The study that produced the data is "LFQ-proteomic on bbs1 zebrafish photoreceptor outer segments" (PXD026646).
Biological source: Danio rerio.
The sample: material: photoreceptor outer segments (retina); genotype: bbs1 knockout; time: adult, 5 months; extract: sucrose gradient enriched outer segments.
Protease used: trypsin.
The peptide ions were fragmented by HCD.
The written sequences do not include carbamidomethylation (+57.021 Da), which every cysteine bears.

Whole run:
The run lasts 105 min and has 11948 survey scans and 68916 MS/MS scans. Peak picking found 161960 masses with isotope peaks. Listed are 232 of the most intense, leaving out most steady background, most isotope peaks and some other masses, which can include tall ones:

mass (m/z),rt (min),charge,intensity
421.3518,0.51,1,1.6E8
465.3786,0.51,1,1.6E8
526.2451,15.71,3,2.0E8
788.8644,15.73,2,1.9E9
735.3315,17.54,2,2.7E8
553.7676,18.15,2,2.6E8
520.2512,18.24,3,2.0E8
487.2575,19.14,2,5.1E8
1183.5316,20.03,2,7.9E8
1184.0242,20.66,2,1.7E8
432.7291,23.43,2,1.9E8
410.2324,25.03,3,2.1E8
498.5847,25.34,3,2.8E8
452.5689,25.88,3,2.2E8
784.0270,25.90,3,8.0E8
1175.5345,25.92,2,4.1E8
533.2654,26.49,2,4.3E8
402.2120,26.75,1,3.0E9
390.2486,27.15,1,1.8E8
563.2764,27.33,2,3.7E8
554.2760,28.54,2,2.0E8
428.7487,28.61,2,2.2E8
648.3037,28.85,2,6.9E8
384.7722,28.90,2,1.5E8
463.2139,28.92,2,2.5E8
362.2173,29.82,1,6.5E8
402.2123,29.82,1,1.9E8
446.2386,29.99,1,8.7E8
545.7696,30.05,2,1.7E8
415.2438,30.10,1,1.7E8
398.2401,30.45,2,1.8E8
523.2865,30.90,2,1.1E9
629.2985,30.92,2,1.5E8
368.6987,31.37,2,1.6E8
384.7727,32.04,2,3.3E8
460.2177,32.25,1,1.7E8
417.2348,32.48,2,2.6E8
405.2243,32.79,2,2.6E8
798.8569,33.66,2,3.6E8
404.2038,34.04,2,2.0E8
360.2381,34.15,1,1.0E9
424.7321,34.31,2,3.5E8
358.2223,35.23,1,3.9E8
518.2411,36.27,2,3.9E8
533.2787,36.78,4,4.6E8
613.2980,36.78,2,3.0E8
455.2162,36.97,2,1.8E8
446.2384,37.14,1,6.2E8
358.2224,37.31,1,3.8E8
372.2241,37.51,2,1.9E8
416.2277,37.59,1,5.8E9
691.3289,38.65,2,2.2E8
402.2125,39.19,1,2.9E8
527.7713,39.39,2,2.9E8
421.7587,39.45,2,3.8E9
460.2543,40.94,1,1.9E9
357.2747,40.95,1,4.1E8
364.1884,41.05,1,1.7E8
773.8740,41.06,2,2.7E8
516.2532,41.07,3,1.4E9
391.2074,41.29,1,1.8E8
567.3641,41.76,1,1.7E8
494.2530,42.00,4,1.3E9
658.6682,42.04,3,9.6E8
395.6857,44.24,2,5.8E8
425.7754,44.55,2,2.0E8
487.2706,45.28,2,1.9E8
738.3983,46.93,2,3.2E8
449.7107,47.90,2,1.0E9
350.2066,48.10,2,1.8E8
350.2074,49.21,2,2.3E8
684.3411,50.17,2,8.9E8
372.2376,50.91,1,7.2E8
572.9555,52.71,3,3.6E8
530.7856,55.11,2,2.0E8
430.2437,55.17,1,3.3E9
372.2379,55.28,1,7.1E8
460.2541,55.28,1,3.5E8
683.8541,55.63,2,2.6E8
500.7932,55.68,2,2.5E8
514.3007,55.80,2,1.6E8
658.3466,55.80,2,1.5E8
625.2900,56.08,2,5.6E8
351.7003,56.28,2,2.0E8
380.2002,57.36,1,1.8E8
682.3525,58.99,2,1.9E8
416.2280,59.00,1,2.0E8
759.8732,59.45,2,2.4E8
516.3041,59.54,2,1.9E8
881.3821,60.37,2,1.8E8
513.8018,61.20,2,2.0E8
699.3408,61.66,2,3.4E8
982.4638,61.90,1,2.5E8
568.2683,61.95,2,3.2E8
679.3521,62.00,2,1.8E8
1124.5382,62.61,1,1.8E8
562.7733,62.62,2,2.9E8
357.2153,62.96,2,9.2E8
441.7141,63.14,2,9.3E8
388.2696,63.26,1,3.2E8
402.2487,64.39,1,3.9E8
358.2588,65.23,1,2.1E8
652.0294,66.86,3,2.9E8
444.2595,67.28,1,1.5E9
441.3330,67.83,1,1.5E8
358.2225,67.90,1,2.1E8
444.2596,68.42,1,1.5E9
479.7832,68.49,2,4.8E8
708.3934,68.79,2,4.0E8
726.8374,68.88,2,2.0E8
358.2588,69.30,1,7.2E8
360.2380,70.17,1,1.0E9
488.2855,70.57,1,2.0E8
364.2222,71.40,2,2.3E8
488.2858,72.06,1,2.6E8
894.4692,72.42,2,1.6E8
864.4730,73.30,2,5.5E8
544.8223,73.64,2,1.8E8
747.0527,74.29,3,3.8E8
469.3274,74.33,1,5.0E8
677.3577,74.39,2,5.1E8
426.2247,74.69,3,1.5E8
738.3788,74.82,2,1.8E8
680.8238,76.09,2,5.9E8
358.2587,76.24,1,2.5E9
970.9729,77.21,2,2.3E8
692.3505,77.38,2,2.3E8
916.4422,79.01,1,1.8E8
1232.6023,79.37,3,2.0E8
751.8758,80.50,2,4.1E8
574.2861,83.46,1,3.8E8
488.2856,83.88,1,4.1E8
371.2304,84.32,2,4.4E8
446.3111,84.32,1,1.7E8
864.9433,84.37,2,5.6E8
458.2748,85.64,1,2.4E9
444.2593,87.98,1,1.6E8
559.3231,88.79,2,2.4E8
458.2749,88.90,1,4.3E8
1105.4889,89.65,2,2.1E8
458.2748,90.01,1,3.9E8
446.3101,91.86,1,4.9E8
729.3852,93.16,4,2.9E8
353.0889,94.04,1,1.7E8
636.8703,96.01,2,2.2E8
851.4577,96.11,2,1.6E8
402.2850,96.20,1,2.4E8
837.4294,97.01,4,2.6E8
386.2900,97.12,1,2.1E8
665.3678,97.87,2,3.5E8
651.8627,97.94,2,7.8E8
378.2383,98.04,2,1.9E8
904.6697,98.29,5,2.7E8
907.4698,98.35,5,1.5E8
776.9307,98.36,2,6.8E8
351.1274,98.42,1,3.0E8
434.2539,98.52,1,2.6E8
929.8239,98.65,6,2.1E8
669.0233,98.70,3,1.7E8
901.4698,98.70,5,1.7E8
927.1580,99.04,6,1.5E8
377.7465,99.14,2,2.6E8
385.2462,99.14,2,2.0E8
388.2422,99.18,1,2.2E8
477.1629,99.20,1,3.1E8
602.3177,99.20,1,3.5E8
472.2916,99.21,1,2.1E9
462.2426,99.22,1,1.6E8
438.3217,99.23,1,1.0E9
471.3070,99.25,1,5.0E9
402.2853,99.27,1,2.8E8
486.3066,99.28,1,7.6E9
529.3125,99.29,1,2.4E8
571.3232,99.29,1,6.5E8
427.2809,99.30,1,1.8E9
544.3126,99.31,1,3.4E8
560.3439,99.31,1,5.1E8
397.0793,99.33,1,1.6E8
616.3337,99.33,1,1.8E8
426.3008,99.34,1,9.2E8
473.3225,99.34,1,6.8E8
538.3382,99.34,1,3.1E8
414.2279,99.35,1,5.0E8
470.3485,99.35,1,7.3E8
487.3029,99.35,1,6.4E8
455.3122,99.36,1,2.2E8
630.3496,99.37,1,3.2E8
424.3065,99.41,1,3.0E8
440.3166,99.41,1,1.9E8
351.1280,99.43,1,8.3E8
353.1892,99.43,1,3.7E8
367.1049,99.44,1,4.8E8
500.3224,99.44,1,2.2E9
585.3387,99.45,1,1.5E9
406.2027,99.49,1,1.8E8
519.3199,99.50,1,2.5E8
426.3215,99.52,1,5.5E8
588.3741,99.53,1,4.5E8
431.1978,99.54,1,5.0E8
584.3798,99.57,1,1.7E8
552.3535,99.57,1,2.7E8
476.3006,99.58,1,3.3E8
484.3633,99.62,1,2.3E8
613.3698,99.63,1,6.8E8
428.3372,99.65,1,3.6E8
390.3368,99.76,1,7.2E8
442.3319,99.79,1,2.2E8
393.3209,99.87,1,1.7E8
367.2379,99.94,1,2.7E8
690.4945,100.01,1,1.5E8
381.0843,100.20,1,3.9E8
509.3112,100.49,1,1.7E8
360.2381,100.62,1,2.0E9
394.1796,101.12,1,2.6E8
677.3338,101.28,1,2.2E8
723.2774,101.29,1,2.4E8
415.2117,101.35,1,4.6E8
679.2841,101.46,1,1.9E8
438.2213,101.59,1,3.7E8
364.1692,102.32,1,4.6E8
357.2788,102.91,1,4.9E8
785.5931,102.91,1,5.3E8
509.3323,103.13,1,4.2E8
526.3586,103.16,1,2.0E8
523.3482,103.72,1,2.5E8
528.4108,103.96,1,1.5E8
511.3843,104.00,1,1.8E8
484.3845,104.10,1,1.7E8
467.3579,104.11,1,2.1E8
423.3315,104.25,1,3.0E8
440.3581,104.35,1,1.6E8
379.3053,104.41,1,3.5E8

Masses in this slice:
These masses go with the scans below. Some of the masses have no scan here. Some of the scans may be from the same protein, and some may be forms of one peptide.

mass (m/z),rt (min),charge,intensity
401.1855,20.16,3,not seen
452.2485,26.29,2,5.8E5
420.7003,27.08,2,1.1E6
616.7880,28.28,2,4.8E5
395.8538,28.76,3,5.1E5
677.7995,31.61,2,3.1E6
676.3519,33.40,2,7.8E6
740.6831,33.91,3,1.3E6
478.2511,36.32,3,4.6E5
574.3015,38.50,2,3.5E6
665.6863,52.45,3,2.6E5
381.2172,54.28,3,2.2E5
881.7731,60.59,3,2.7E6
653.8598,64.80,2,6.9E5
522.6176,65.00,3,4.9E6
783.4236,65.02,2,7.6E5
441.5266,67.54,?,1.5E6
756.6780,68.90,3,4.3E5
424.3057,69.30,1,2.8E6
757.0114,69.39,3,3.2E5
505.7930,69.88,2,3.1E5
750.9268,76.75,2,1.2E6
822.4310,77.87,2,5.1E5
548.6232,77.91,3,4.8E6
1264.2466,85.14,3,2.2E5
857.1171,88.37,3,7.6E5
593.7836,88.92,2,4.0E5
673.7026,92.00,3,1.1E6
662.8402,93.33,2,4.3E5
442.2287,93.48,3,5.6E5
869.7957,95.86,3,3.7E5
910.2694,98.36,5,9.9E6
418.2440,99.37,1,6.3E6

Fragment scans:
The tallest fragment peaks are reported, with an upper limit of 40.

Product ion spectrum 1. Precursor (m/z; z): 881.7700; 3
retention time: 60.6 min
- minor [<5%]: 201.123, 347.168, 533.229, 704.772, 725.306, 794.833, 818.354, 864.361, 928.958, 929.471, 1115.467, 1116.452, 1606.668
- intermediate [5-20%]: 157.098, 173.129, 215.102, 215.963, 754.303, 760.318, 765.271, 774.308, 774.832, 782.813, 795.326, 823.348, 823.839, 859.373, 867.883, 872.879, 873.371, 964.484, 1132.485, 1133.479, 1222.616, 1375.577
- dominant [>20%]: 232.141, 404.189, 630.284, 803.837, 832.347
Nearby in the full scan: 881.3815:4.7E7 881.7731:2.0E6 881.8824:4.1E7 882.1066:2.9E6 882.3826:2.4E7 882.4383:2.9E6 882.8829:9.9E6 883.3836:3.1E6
Peak labels:
* 928.958 = y17^2
* 964.484 = y18^2 +A
* 201.123 = b2 +SI
* 173.129 = a2
Candidate: SIAEESVAGSGEEKPEEEVQLIQGK [uncertain, 60%]

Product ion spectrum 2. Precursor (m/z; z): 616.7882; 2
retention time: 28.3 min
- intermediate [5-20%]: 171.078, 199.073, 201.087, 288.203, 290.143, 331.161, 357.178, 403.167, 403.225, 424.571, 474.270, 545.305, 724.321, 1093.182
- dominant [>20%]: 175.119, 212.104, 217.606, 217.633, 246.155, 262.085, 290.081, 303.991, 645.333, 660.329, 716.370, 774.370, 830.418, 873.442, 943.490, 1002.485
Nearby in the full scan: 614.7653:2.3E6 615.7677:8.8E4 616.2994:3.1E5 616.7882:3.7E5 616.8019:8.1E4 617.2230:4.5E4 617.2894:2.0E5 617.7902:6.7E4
Peak labels:
* 175.119 = y1 +R
* 246.155 = y2 +A
* 645.333 = y6
* 716.370 = y7 +A
* 830.418 = y8 +N
* 943.490 = y9 +I
* 290.081 = b2 +CE
* 403.167 = b3 +I
* 262.085 = a2
* 357.178 = internal-EIN
Candidate: CEINAGVQDAR [secure, 99%]

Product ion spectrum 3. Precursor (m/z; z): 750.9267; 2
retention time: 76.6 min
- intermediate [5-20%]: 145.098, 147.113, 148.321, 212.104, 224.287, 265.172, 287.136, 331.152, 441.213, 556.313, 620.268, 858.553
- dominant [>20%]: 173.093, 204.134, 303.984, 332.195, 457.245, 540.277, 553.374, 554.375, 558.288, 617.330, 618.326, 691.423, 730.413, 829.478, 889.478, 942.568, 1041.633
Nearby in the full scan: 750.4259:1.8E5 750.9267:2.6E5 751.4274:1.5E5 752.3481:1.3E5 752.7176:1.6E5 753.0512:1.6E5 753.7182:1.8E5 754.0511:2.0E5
Peak labels:
* 147.113 = y1 +K
* 204.134 = y2 +G
* 332.195 = y4 +GA
* 617.330 = y7 +GLD
* 730.413 = y8 +L
* 829.478 = y9 +V
* 942.568 = y10 +L
* 1041.633 = y11 +V
* 173.093 = b2 +TA
* 558.288 = b6
* 212.104 = b3-18
* 441.213 = b5-18
* 540.277 = b6-18
* 145.098 = a2
* 287.136 = internal-GTQ
Candidate: TAGTQVLVLGLDGAGK selected as M+1 [secure, 99%]

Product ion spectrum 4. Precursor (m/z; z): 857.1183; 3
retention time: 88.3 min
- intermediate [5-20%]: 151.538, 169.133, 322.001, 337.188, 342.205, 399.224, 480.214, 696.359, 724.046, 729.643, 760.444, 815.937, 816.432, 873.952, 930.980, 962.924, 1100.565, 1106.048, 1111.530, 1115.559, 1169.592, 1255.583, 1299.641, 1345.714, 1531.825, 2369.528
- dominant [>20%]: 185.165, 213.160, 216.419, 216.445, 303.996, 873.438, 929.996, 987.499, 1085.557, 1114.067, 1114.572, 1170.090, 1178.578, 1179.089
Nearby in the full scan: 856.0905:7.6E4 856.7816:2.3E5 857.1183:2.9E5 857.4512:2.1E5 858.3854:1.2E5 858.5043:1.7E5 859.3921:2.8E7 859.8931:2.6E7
Peak labels:
* 760.444 = y6
* 815.937 = y14^2
* 873.438 = y15^2 +D
* 929.996 = y16^2 +L
* 987.499 = y17^2 +D
* 1085.557 = y19^2 +PV
* 1114.067 = y20^2 +G
* 1178.578 = y21^2 +E
* 213.160 = b2 +LV
* 342.205 = b3 +E
* 399.224 = b4 +G
* 1100.565 = y9-17
* 1169.592 = y21-18^2
* 1170.090 = y21-17^2
* 185.165 = a2
* 816.432 = y14^2+i
* 1114.572 = y20^2+i
* 1179.089 = y21^2+i
Candidate: LVEGPVDLDVSVIDQNDNRPVFK selected as M+1 [probable, 90%]

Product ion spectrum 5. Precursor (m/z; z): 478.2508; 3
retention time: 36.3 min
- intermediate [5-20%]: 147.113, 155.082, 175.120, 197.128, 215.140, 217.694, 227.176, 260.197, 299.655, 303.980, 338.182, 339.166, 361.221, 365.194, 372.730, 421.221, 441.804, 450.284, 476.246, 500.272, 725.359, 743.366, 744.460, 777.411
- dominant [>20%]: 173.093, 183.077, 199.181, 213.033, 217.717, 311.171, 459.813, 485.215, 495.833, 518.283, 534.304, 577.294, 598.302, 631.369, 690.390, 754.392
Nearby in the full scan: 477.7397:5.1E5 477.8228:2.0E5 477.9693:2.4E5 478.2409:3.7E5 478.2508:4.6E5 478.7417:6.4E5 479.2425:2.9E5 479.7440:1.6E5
Peak labels:
* 175.120 = y1 +R
* 361.221 = y3 +VS
* 476.246 = y4 +D
* 577.294 = y5 +T
* 690.390 = y6 +I
* 777.411 = y7 +S
* 743.366 = b6
* 725.359 = b6-18
Candidate: EREIQSITDVSR [probable, 90%]

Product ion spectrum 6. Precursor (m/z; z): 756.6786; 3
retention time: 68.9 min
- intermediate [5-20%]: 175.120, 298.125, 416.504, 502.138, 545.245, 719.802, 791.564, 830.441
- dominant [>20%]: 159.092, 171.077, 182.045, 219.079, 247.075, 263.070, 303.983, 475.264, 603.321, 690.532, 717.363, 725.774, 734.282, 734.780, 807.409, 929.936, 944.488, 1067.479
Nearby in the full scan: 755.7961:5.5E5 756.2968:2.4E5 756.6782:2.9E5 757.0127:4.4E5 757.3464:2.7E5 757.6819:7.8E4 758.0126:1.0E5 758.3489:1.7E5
Peak labels:
* 175.120 = y1 +R
* 475.264 = y4 +SNV
* 603.321 = y5 +Q
* 717.363 = y6 +N
* 830.441 = y7 +L
* 944.488 = y8 +N
* 807.409 = y13^2
* 929.936 = y15^2 +NM
* 263.070 = b2 +DM[+15.9949]
* 719.802 = b11^2
* 159.092 = W immonium
Candidate: DM[+15.9949]FNMKPEWENLNQSNVR [favoured, 75%]; or DMFNM[+15.9949]KPEWENLNQSNVR [outside chance, 25%]
These differ only in where the modification sits.

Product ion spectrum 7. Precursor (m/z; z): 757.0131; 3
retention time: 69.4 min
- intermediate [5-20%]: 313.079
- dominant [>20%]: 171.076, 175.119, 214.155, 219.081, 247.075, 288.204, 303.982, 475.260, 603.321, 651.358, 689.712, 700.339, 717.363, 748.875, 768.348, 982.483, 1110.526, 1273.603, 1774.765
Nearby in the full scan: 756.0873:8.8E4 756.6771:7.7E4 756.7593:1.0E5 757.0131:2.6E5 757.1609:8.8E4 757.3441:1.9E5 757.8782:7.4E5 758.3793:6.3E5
Peak labels:
* 175.119 = y1 +R
* 475.260 = y4 +SNV
* 603.321 = y5 +Q
* 717.363 = y6 +N
* 247.075 = b2 +DM
* 700.339 = y6-17
* 219.081 = a2
Candidate: DMFNM[+15.9949]KPEWENLNQSNVR selected as M+1 [probable, 90%]

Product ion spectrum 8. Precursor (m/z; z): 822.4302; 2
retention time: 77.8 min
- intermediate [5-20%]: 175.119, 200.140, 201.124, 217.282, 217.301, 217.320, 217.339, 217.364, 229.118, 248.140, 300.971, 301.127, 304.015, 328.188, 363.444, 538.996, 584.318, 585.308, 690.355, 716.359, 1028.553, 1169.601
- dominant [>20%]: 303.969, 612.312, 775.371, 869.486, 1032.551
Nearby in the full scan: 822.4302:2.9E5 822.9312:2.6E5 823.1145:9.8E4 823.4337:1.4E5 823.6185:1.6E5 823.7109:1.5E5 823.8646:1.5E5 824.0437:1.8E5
Peak labels:
* 175.119 = y1 +R
* 869.486 = y7
* 1032.551 = y8 +Y
* 1169.601 = y9 +H
* 585.308 = y9^2
* 716.359 = y11^2 +DF
* 328.188 = b3 +VID
* 612.312 = b5 +FH
* 775.371 = b6 +Y
* 584.318 = a5
* 201.124 = internal-ID-28
* 229.118 = internal-ID
Candidate: VIDFHYPNELLQR [secure, 99%]

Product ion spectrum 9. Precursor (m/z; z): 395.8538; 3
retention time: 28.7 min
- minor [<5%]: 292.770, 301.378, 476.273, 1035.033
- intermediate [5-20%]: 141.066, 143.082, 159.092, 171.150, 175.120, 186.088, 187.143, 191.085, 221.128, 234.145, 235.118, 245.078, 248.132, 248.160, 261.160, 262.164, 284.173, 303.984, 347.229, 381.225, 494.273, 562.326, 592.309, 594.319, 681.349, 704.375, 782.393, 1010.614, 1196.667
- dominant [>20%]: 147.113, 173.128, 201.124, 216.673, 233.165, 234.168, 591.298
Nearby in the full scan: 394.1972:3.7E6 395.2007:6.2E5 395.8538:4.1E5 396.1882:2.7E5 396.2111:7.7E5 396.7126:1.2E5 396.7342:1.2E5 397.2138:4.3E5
Peak labels:
* 147.113 = y1 +K
* 284.173 = y2 +H
* 381.225 = y3 +P
* 681.349 = y5 +WN
* 782.393 = y6 +T
* 186.088 = b2 +AN
* 159.092 = W immonium
Candidate: ANSMTWNPHK [probable, 90%]

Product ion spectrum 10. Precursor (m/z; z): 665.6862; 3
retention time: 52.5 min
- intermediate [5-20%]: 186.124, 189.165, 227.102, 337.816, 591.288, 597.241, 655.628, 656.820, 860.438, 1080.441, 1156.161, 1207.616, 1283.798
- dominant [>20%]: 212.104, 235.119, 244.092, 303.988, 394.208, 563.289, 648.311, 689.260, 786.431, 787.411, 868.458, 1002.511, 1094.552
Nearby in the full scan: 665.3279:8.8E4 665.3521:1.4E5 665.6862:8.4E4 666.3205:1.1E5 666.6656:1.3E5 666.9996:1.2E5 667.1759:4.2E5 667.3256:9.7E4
Peak labels:
* 591.288 = y5
* 787.411 = y7 +PV
* 394.208 = y7^2
* 868.458 = b8
* 1094.552 = b10 +PE
Candidate: RGLQAVQDPELPVTNSNR selected as M+1 [uncertain, 60%]

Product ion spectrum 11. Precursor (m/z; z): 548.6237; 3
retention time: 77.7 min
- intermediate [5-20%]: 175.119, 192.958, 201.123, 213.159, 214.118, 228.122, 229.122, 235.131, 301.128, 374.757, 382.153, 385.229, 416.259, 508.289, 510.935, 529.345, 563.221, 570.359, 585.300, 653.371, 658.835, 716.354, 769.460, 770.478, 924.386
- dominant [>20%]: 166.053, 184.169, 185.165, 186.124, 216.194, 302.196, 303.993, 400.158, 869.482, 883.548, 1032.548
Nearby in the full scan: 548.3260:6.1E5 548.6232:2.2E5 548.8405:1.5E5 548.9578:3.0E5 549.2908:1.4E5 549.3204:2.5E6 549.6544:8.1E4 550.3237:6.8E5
Same neutral mass as scan 8, in a different charge state and at about the same time. Recurring here: scan 8's y1, y7, y8, y9^2 and y11^2.
Peak labels:
* 175.119 = y1 +R
* 416.259 = y3 +LQ
* 529.345 = y4 +L
* 869.482 = y7 +PNE
* 1032.548 = y8 +Y
* 585.300 = y9^2 +H
* 658.835 = y10^2 +F
* 716.354 = y11^2 +D
* 213.159 = b2 +VI
* 185.165 = a2
* 400.158 = internal-DFH
* 563.221 = internal-DFHY
Candidate: VIDFHYPNELLQR [secure, 99%]

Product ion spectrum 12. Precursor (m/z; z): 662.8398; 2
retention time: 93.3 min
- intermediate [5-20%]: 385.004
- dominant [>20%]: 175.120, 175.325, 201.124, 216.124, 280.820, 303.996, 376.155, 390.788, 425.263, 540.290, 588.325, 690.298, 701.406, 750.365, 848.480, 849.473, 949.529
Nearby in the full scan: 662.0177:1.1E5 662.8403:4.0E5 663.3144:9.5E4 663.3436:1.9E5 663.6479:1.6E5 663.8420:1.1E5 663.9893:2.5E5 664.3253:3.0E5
Peak labels:
* 175.120 = y1 +R
* 425.263 = y3 +HL
* 588.325 = y4 +Y
* 701.406 = y5 +L
* 848.480 = y6 +F
* 949.529 = y7 +T
* 376.155 = b3 +DLM[+15.9949]
* 201.124 = a2
Candidate: DLM[+15.9949]TFLYHLR [secure, 99%]

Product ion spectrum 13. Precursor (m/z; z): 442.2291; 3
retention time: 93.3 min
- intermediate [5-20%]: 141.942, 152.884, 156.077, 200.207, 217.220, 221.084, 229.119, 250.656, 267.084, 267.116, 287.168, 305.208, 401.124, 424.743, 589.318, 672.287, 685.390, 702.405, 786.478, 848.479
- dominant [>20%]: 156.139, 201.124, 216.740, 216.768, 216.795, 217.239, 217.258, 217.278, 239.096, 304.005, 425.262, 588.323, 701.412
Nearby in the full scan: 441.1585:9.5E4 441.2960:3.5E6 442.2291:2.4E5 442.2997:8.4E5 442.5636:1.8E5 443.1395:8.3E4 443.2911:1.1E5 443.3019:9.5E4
Same neutral mass as scan 12, at another charge and at about the same time. Shared peaks include scan 12's y3, y4, y5 and y6.
Peak labels:
* 425.262 = y3 +HLR
* 588.323 = y4 +Y
* 701.412 = y5 +L
* 848.479 = y6 +F
* 424.743 = y6^2
* 229.119 = b2 +DL
* 201.124 = a2
Candidate: DLM[+15.9949]TFLYHLR [secure, 99%]

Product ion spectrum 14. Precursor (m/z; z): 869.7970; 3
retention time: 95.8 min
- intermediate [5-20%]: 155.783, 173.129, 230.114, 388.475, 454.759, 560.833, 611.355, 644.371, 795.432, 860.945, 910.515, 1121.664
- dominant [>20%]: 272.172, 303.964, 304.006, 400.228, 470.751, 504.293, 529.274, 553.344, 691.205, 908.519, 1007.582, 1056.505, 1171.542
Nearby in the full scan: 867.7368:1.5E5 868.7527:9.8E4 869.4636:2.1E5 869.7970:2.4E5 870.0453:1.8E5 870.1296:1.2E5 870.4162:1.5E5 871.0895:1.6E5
Peak labels:
* 272.172 = y2 +PR
* 400.228 = y3 +Q
* 529.274 = y4 +E
* 1056.505 = y9
* 1171.542 = y10 +D
* 795.432 = b6
* 908.519 = b7 +L
* 454.759 = b7^2
* 1007.582 = b8 +V
* 504.293 = b8^2
* 560.833 = b9^2 +L
* 611.355 = b10^2 +T
Candidate: NWRPQILVLTTLDGEQNVEQPR selected as M+1 [probable, 90%]

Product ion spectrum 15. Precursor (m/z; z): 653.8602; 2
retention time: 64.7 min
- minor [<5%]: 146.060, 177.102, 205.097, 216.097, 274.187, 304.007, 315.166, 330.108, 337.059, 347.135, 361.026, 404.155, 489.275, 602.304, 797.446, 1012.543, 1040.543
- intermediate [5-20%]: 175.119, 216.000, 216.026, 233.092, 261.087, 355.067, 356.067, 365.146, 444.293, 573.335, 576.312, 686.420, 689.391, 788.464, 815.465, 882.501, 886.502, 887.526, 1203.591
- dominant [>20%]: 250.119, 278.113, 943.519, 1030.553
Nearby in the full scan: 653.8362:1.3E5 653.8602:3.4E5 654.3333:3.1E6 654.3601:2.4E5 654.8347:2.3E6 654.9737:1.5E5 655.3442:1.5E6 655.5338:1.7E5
Peak labels:
* 175.119 = y1 +R
* 489.275 = y4 +SNL
* 576.312 = y5 +S
* 689.391 = y6 +I
* 788.464 = y7 +V
* 887.526 = y8 +V
* 205.097 = b2 +GF
* 177.102 = a2
Candidate: GFSQVVISSNLR [probable, 90%]
Apparently also in the isolation window: NYSGAELEGLVR [z=2] - y2 274.187, b2 278.113, b3 365.146, y4 444.293, y5 573.335, y6 686.420, y7 815.465, y8 886.502, y9 943.519, y10 1030.553

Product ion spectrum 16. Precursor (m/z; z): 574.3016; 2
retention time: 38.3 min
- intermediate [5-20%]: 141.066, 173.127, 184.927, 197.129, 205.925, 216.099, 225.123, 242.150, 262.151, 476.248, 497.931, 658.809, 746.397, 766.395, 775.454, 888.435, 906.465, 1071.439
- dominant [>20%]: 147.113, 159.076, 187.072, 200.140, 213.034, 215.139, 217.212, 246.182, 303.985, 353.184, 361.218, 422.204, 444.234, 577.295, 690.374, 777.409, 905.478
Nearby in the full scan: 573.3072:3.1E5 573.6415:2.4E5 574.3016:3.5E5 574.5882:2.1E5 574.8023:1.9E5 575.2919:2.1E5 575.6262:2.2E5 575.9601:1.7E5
Compared with scan 5, the neutral mass is about 285.14 Da lighter. The peaks in common include that scan's y3, y4, y5, y6 and y7.
Peak labels:
* 262.151 = y2 +SR
* 361.218 = y3 +V
* 476.248 = y4 +D
* 577.295 = y5 +T
* 690.374 = y6 +I
* 777.409 = y7 +S
* 905.478 = y8 +Q
* 888.435 = y8-17
* 444.234 = y8-18^2
* 225.123 = b2-18
* 353.184 = b3-18
* 215.139 = a2
* 216.099 = internal-QS
* 242.150 = internal-IQ
Candidate: EIQSITDVSR [secure, 99%]

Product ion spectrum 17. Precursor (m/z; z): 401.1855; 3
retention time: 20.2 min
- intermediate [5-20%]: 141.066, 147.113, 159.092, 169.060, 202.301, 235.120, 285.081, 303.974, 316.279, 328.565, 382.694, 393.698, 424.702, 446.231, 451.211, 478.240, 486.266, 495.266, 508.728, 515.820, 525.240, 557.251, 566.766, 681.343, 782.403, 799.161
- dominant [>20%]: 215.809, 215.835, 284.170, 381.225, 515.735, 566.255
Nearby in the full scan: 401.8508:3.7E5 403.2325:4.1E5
Relative to scan 9, the neutral mass is about 16.00 Da heavier. Shared peaks include scan 9's y1, y2, y3, y5 and y6.
Peak labels:
* 147.113 = y1 +K
* 284.170 = y2 +H
* 381.225 = y3 +P
* 495.266 = y4 +N
* 681.343 = y5 +W
* 782.403 = y6 +T
* 508.728 = y8^2 +SM[+15.9949]
* 478.240 = y4-17
* 382.694 = y6-18^2
* 557.251 = y9-17^2
* 169.060 = b2-17
* 159.092 = W immonium
Candidate: ANSM[+15.9949]TWNPHK [secure, 99%]

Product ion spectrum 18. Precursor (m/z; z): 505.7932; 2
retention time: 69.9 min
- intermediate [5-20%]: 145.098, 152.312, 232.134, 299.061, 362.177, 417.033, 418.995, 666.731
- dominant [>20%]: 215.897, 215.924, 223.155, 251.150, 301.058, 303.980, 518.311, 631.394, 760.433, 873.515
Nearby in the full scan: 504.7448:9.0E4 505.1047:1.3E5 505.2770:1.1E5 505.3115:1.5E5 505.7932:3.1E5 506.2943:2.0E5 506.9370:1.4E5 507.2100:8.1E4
Peak labels:
* 518.311 = y4
* 631.394 = y5 +I
* 760.433 = y6 +E
* 873.515 = y7 +L
* 251.150 = b2 +HL
* 362.177 = b3-18
* 223.155 = a2
Candidate: HLEIPVFR [secure, 99%]

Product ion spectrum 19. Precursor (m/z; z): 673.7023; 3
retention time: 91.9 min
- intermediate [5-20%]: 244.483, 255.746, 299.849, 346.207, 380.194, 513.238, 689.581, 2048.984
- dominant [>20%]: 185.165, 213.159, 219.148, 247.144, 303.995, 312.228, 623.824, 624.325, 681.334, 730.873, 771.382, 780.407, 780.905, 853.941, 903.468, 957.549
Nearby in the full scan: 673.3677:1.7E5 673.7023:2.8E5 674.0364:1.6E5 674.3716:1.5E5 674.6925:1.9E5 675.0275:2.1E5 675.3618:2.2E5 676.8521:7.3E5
Peak labels:
* 957.549 = y8
* 623.824 = y11^2 +SSD
* 681.334 = y12^2 +D
* 730.873 = y13^2 +V
* 780.407 = y14^2 +V
* 853.941 = y15^2 +F
* 903.468 = y16^2 +V
* 213.159 = b2 +VL
* 312.228 = b3 +V
* 185.165 = a2
* 219.148 = internal-VF-28
* 247.144 = internal-VF
* 624.325 = y11^2+i
* 780.905 = y14^2+i
Candidate: VLVFVVDSSDPERFPLAK selected as M+1 [probable, 90%]

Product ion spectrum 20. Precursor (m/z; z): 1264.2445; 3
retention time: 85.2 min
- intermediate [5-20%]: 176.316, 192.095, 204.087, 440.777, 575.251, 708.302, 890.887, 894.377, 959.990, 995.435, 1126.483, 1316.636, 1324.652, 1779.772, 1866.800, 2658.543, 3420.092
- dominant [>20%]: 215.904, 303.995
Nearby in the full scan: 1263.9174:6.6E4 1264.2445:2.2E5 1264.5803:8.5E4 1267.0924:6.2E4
Peak labels:
* 708.302 = y6
* 894.377 = y7 +W
* 995.435 = y8 +T
* 1126.483 = y9 +M
* 1779.772 = y15
* 1866.800 = y16 +S
* 1324.652 = b14
Candidate: NATPTPTSPTSPTAPTPATMSPGEEIQMTWTDDTEK selected as M+2 [uncertain, 60%]

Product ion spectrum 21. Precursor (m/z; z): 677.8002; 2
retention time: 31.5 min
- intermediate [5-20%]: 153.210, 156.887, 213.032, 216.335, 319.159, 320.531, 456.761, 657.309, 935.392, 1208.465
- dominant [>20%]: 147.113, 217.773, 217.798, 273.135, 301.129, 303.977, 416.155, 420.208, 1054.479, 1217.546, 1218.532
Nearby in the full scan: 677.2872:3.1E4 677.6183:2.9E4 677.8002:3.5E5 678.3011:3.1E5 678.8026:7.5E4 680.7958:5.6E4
Peak labels:
* 147.113 = y1 +K
* 319.159 = y3 +GD
* 420.208 = y4 +T
* 1054.479 = y9
* 1217.546 = y10 +Y
* 301.129 = b2 +HY
* 416.155 = b3 +D
* 657.309 = b5 +LQ
* 935.392 = b7 +YD
* 1208.465 = b10 +TGD
* 273.135 = a2
Candidate: HYDLQYDTGDK [secure, 99%]

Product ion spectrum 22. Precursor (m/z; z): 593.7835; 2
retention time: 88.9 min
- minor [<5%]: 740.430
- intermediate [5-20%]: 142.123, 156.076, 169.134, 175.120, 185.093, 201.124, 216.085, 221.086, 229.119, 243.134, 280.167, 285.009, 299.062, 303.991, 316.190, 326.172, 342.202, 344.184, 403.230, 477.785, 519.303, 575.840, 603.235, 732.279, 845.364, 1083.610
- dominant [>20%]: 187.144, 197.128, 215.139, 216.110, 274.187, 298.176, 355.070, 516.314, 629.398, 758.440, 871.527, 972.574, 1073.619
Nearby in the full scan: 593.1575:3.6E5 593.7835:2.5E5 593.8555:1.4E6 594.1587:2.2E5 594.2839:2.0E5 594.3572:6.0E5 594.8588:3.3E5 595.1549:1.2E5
Peak labels:
* 156.076 = y1 +H
* 603.235 = y5
* 732.279 = y6 +E
* 845.364 = y7 +I
* 229.119 = b2 +DL
* 342.202 = b3 +I
* 201.124 = a2
Candidate: DLIIEMMANH [probable, 90%]
Apparently also in the isolation window: LTTLELLEVR [z=2] - y1 175.120, b2 215.139, y2 274.187, y3 403.230, y4 516.314, y5 629.398, y6 758.440, y7 871.527, y8 972.574, y9 1073.619

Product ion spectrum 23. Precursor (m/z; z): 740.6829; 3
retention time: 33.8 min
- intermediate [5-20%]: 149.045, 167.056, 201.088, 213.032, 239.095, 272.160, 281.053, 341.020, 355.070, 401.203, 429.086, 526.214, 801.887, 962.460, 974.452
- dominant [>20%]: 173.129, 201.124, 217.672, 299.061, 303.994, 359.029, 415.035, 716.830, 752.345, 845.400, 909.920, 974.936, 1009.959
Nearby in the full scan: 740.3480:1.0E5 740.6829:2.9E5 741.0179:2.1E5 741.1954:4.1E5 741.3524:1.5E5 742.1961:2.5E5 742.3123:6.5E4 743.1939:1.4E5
Peak labels:
* 845.400 = y7
* 716.830 = y13^2
* 752.345 = y14^2 +A
* 801.887 = y15^2 +V
* 909.920 = y17^2 +ES
* 1009.959 = y19^2 +AE
* 201.124 = b2 +SI
* 272.160 = b3 +A
* 401.203 = b4 +E
* 173.129 = a2
* 201.088 = internal-AE
Candidate: SIAEESVAGSGEEKPEEESVR selected as M+1 [probable, 90%]

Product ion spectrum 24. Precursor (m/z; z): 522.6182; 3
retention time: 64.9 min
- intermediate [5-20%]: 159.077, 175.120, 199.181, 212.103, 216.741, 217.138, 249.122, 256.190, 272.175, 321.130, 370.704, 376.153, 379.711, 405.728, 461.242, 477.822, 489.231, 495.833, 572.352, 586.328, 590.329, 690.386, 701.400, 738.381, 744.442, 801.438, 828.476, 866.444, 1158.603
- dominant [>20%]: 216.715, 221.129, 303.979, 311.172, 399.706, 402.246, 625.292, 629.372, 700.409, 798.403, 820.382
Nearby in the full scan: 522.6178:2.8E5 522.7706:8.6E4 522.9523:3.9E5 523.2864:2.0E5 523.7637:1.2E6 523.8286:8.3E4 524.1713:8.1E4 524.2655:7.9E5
Peak labels:
* 175.120 = y1 +R
* 402.246 = y4 +GGL
* 572.352 = y6 +GL
* 629.372 = y7 +G
* 700.409 = y8 +A
* 828.476 = y9 +Q
* 690.386 = y14^2
* 625.292 = b6
* 738.381 = b7 +I
* 866.444 = b8 +Q
* 489.231 = b10-17^2
* 159.077 = a2
Candidate: DATSHLIQAGGLGGLR [secure, 99%]

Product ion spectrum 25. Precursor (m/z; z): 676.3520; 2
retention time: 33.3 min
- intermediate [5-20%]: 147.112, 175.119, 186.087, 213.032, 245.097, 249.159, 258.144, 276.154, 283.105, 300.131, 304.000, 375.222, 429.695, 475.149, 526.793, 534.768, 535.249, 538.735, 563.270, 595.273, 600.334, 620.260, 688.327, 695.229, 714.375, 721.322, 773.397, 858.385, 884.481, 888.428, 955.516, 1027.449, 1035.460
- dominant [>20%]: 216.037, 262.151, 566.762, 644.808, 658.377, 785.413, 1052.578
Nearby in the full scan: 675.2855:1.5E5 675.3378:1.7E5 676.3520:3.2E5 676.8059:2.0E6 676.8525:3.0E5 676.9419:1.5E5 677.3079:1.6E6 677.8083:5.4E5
Peak labels:
* 147.112 = y1 +K
* 600.334 = y5
* 714.375 = y6 +N
* 785.413 = y7 +A
* 884.481 = y8 +V
* 955.516 = y9 +A
* 1052.578 = y10 +P
* 526.793 = y10^2
* 186.087 = b2 +AN
* 300.131 = b3 +N
* 283.105 = b3-17
Candidate: ANNPAVANPENIK [secure, 99%]

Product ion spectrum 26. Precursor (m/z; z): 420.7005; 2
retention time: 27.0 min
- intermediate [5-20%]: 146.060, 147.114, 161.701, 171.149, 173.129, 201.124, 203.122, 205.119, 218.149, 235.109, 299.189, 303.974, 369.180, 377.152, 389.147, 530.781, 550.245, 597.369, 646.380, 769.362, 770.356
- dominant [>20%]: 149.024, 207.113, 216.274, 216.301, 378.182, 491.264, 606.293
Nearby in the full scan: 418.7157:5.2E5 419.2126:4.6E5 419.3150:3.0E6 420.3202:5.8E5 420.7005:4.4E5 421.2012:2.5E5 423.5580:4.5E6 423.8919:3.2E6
Peak labels:
* 147.114 = y1 +K
* 218.149 = y2 +A
* 378.182 = y3 +C
* 491.264 = y4 +I
* 606.293 = y5 +D
* 769.362 = y6 +Y
* 235.109 = b2 +AY
* 201.124 = y2-17
* 207.113 = a2
* 389.147 = internal-DIC
Candidate: AYDICAK [secure, 99%]

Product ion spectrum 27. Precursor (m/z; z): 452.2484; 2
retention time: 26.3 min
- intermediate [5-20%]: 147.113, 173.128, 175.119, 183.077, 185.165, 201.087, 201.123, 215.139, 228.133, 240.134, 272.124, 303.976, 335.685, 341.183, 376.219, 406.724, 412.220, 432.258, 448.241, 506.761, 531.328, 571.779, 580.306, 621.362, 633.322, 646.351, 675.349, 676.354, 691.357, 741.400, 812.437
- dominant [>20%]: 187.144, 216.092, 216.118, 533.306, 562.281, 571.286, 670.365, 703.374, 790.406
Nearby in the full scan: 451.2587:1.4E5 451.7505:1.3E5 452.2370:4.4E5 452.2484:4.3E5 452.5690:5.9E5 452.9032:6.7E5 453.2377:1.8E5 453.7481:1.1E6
Peak labels:
* 175.119 = y1 +R
* 432.258 = y4 +AVS
* 531.328 = y5 +V
* 646.351 = y6 +D
* 703.374 = y7 +G
* 790.406 = y8 +S
* 201.123 = b2 +LS
* 240.134 = b3-18
* 173.128 = a2
* 272.124 = internal-GDV
Candidate: LSGDVAVSR [secure, 99%]
Apparently also in the isolation window: TIEAEAAHGTVTR [z=3] - b2 215.139, y5 533.306, y6 670.365, y7 741.400, y8 812.437

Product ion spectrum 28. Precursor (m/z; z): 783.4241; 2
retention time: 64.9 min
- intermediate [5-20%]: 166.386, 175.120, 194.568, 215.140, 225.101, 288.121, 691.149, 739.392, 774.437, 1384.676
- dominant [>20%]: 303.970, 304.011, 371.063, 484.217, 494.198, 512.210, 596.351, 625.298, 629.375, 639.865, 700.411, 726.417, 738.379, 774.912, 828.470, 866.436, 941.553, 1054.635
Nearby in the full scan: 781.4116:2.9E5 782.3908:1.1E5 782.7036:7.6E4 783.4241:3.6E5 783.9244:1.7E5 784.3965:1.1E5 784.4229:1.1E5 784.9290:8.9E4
Same neutral mass as scan 24, at another charge and at about the same time. The peaks in common include scan 24's b6, b7, b8, y1, y7, y8 and y9.
Peak labels:
* 175.120 = y1 +R
* 629.375 = y7
* 700.411 = y8 +A
* 828.470 = y9 +Q
* 941.553 = y10 +I
* 1054.635 = y11 +L
* 596.351 = y12^2 +H
* 639.865 = y13^2 +S
* 288.121 = b3 +DAT
* 512.210 = b5 +SH
* 625.298 = b6 +L
* 738.379 = b7 +I
* 866.436 = b8 +Q
* 494.198 = b5-18
* 484.217 = a5
* 774.912 = prec-17^2
Candidate: DATSHLIQAGGLGGLR [secure, 99%]

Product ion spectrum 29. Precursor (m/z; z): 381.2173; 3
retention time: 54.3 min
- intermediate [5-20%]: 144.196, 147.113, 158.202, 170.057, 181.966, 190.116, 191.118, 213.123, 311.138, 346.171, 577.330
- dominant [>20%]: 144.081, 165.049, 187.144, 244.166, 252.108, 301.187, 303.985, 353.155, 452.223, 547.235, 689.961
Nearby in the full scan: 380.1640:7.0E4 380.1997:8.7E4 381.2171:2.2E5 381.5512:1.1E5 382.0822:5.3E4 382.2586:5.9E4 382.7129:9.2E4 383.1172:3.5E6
Peak labels:
* 147.113 = y1 +K
* 244.166 = y2 +P
* 577.330 = y5 +VSF
* 252.108 = b2 +HN
* 353.155 = b3 +T
* 452.223 = b4 +V
Candidate: HNTVLVSFPK [secure, 99%]

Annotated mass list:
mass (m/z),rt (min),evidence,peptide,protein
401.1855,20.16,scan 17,ANSM[+15.9949]TWNPHK,gad2
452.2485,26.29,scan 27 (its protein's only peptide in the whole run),LSGDVAVSR,cdh13 (rests on one peptide)
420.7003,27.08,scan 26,AYDICAK,slc12a5b
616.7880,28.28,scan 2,CEINAGVQDAR,arl9
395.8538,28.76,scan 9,ANSMTWNPHK,gad2
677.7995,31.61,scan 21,HYDLQYDTGDK,gad2
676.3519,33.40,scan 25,ANNPAVANPENIK,slc12a5b
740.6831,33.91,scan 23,SIAEESVAGSGEEKPEEESVR selected as M+1,slc12a5b
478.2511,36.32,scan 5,EREIQSITDVSR,slc12a5b
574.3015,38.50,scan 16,EIQSITDVSR,slc12a5b
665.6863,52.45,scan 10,RGLQAVQDPELPVTNSNR selected as M+1 (uncertain),"slc12a5b, if the peptide is right"
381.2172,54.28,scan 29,HNTVLVSFPK,slc12a5b
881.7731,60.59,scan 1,SIAEESVAGSGEEKPEEEVQLIQGK (uncertain),"a variant or close relative of slc12a5b, if the peptide is right"
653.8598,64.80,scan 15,GFSQVVISSNLR,slc12a5b
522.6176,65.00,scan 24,DATSHLIQAGGLGGLR,slc12a5b
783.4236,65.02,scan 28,DATSHLIQAGGLGGLR,slc12a5b
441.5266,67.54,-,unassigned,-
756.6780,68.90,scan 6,DM[+15.9949]FNMKPEWENLNQSNVR (site uncertain),slc12a5b
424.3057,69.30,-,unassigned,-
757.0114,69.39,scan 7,DMFNM[+15.9949]KPEWENLNQSNVR selected as M+1,slc12a5b
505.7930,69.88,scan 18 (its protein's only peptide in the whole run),HLEIPVFR,si:dkey-4e7.3 (rests on one peptide)
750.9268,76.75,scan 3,TAGTQVLVLGLDGAGK selected as M+1,arl9
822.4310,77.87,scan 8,VIDFHYPNELLQR,gad2
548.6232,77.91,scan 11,VIDFHYPNELLQR,gad2
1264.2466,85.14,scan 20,NATPTPTSPTSPTAPTPATMSPGEEIQMTWTDDTEK selected as M+2 (uncertain),"slc12a5b, if the peptide is right"
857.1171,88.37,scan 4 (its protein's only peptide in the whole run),LVEGPVDLDVSVIDQNDNRPVFK selected as M+1,cdh13 (rests on one peptide)
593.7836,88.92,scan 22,DLIIEMMANH,arl9
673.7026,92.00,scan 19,VLVFVVDSSDPERFPLAK selected as M+1,arl9
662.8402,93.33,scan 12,DLM[+15.9949]TFLYHLR,slc12a5b
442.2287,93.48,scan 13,DLM[+15.9949]TFLYHLR,slc12a5b
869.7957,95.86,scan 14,NWRPQILVLTTLDGEQNVEQPR selected as M+1,slc12a5b
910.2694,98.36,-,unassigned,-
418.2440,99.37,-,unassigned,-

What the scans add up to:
- Scans 2, 3, 19 and 22: 4 peptides of ADP-ribosylation factor-like protein 9 (arl9, Q0P495). These scans cover residues 71-86, 144-161 and 221-241 of its 241 residues.
- Scans 4 and 27: 2 peptides of Cadherin-13 (cdh13, A0AB32TC04). These scans cover residues 196-204 and 227-249 of its 716 residues.
- Scans 5, 6, 7, 12, 13, 14, 15, 16, 23, 24, 25, 26, 28 and 29: 11 peptides of Solute carrier family 12 member 5b isoform X1 (slc12a5b, A0A8M3B534). These scans cover residues 303-309, 673-694, 744-781, 878-887, 931-942, 958-978 and 1028-1058 of its 1126 residues. Scans 1, 10 and 20 may belong here too.
- Scans 8, 9, 11, 17 and 21: 3 peptides of Glutamate decarboxylase 2 (gad2, F1R9E8). These scans cover residues 130-142, 385-394 and 430-440 of its 583 residues.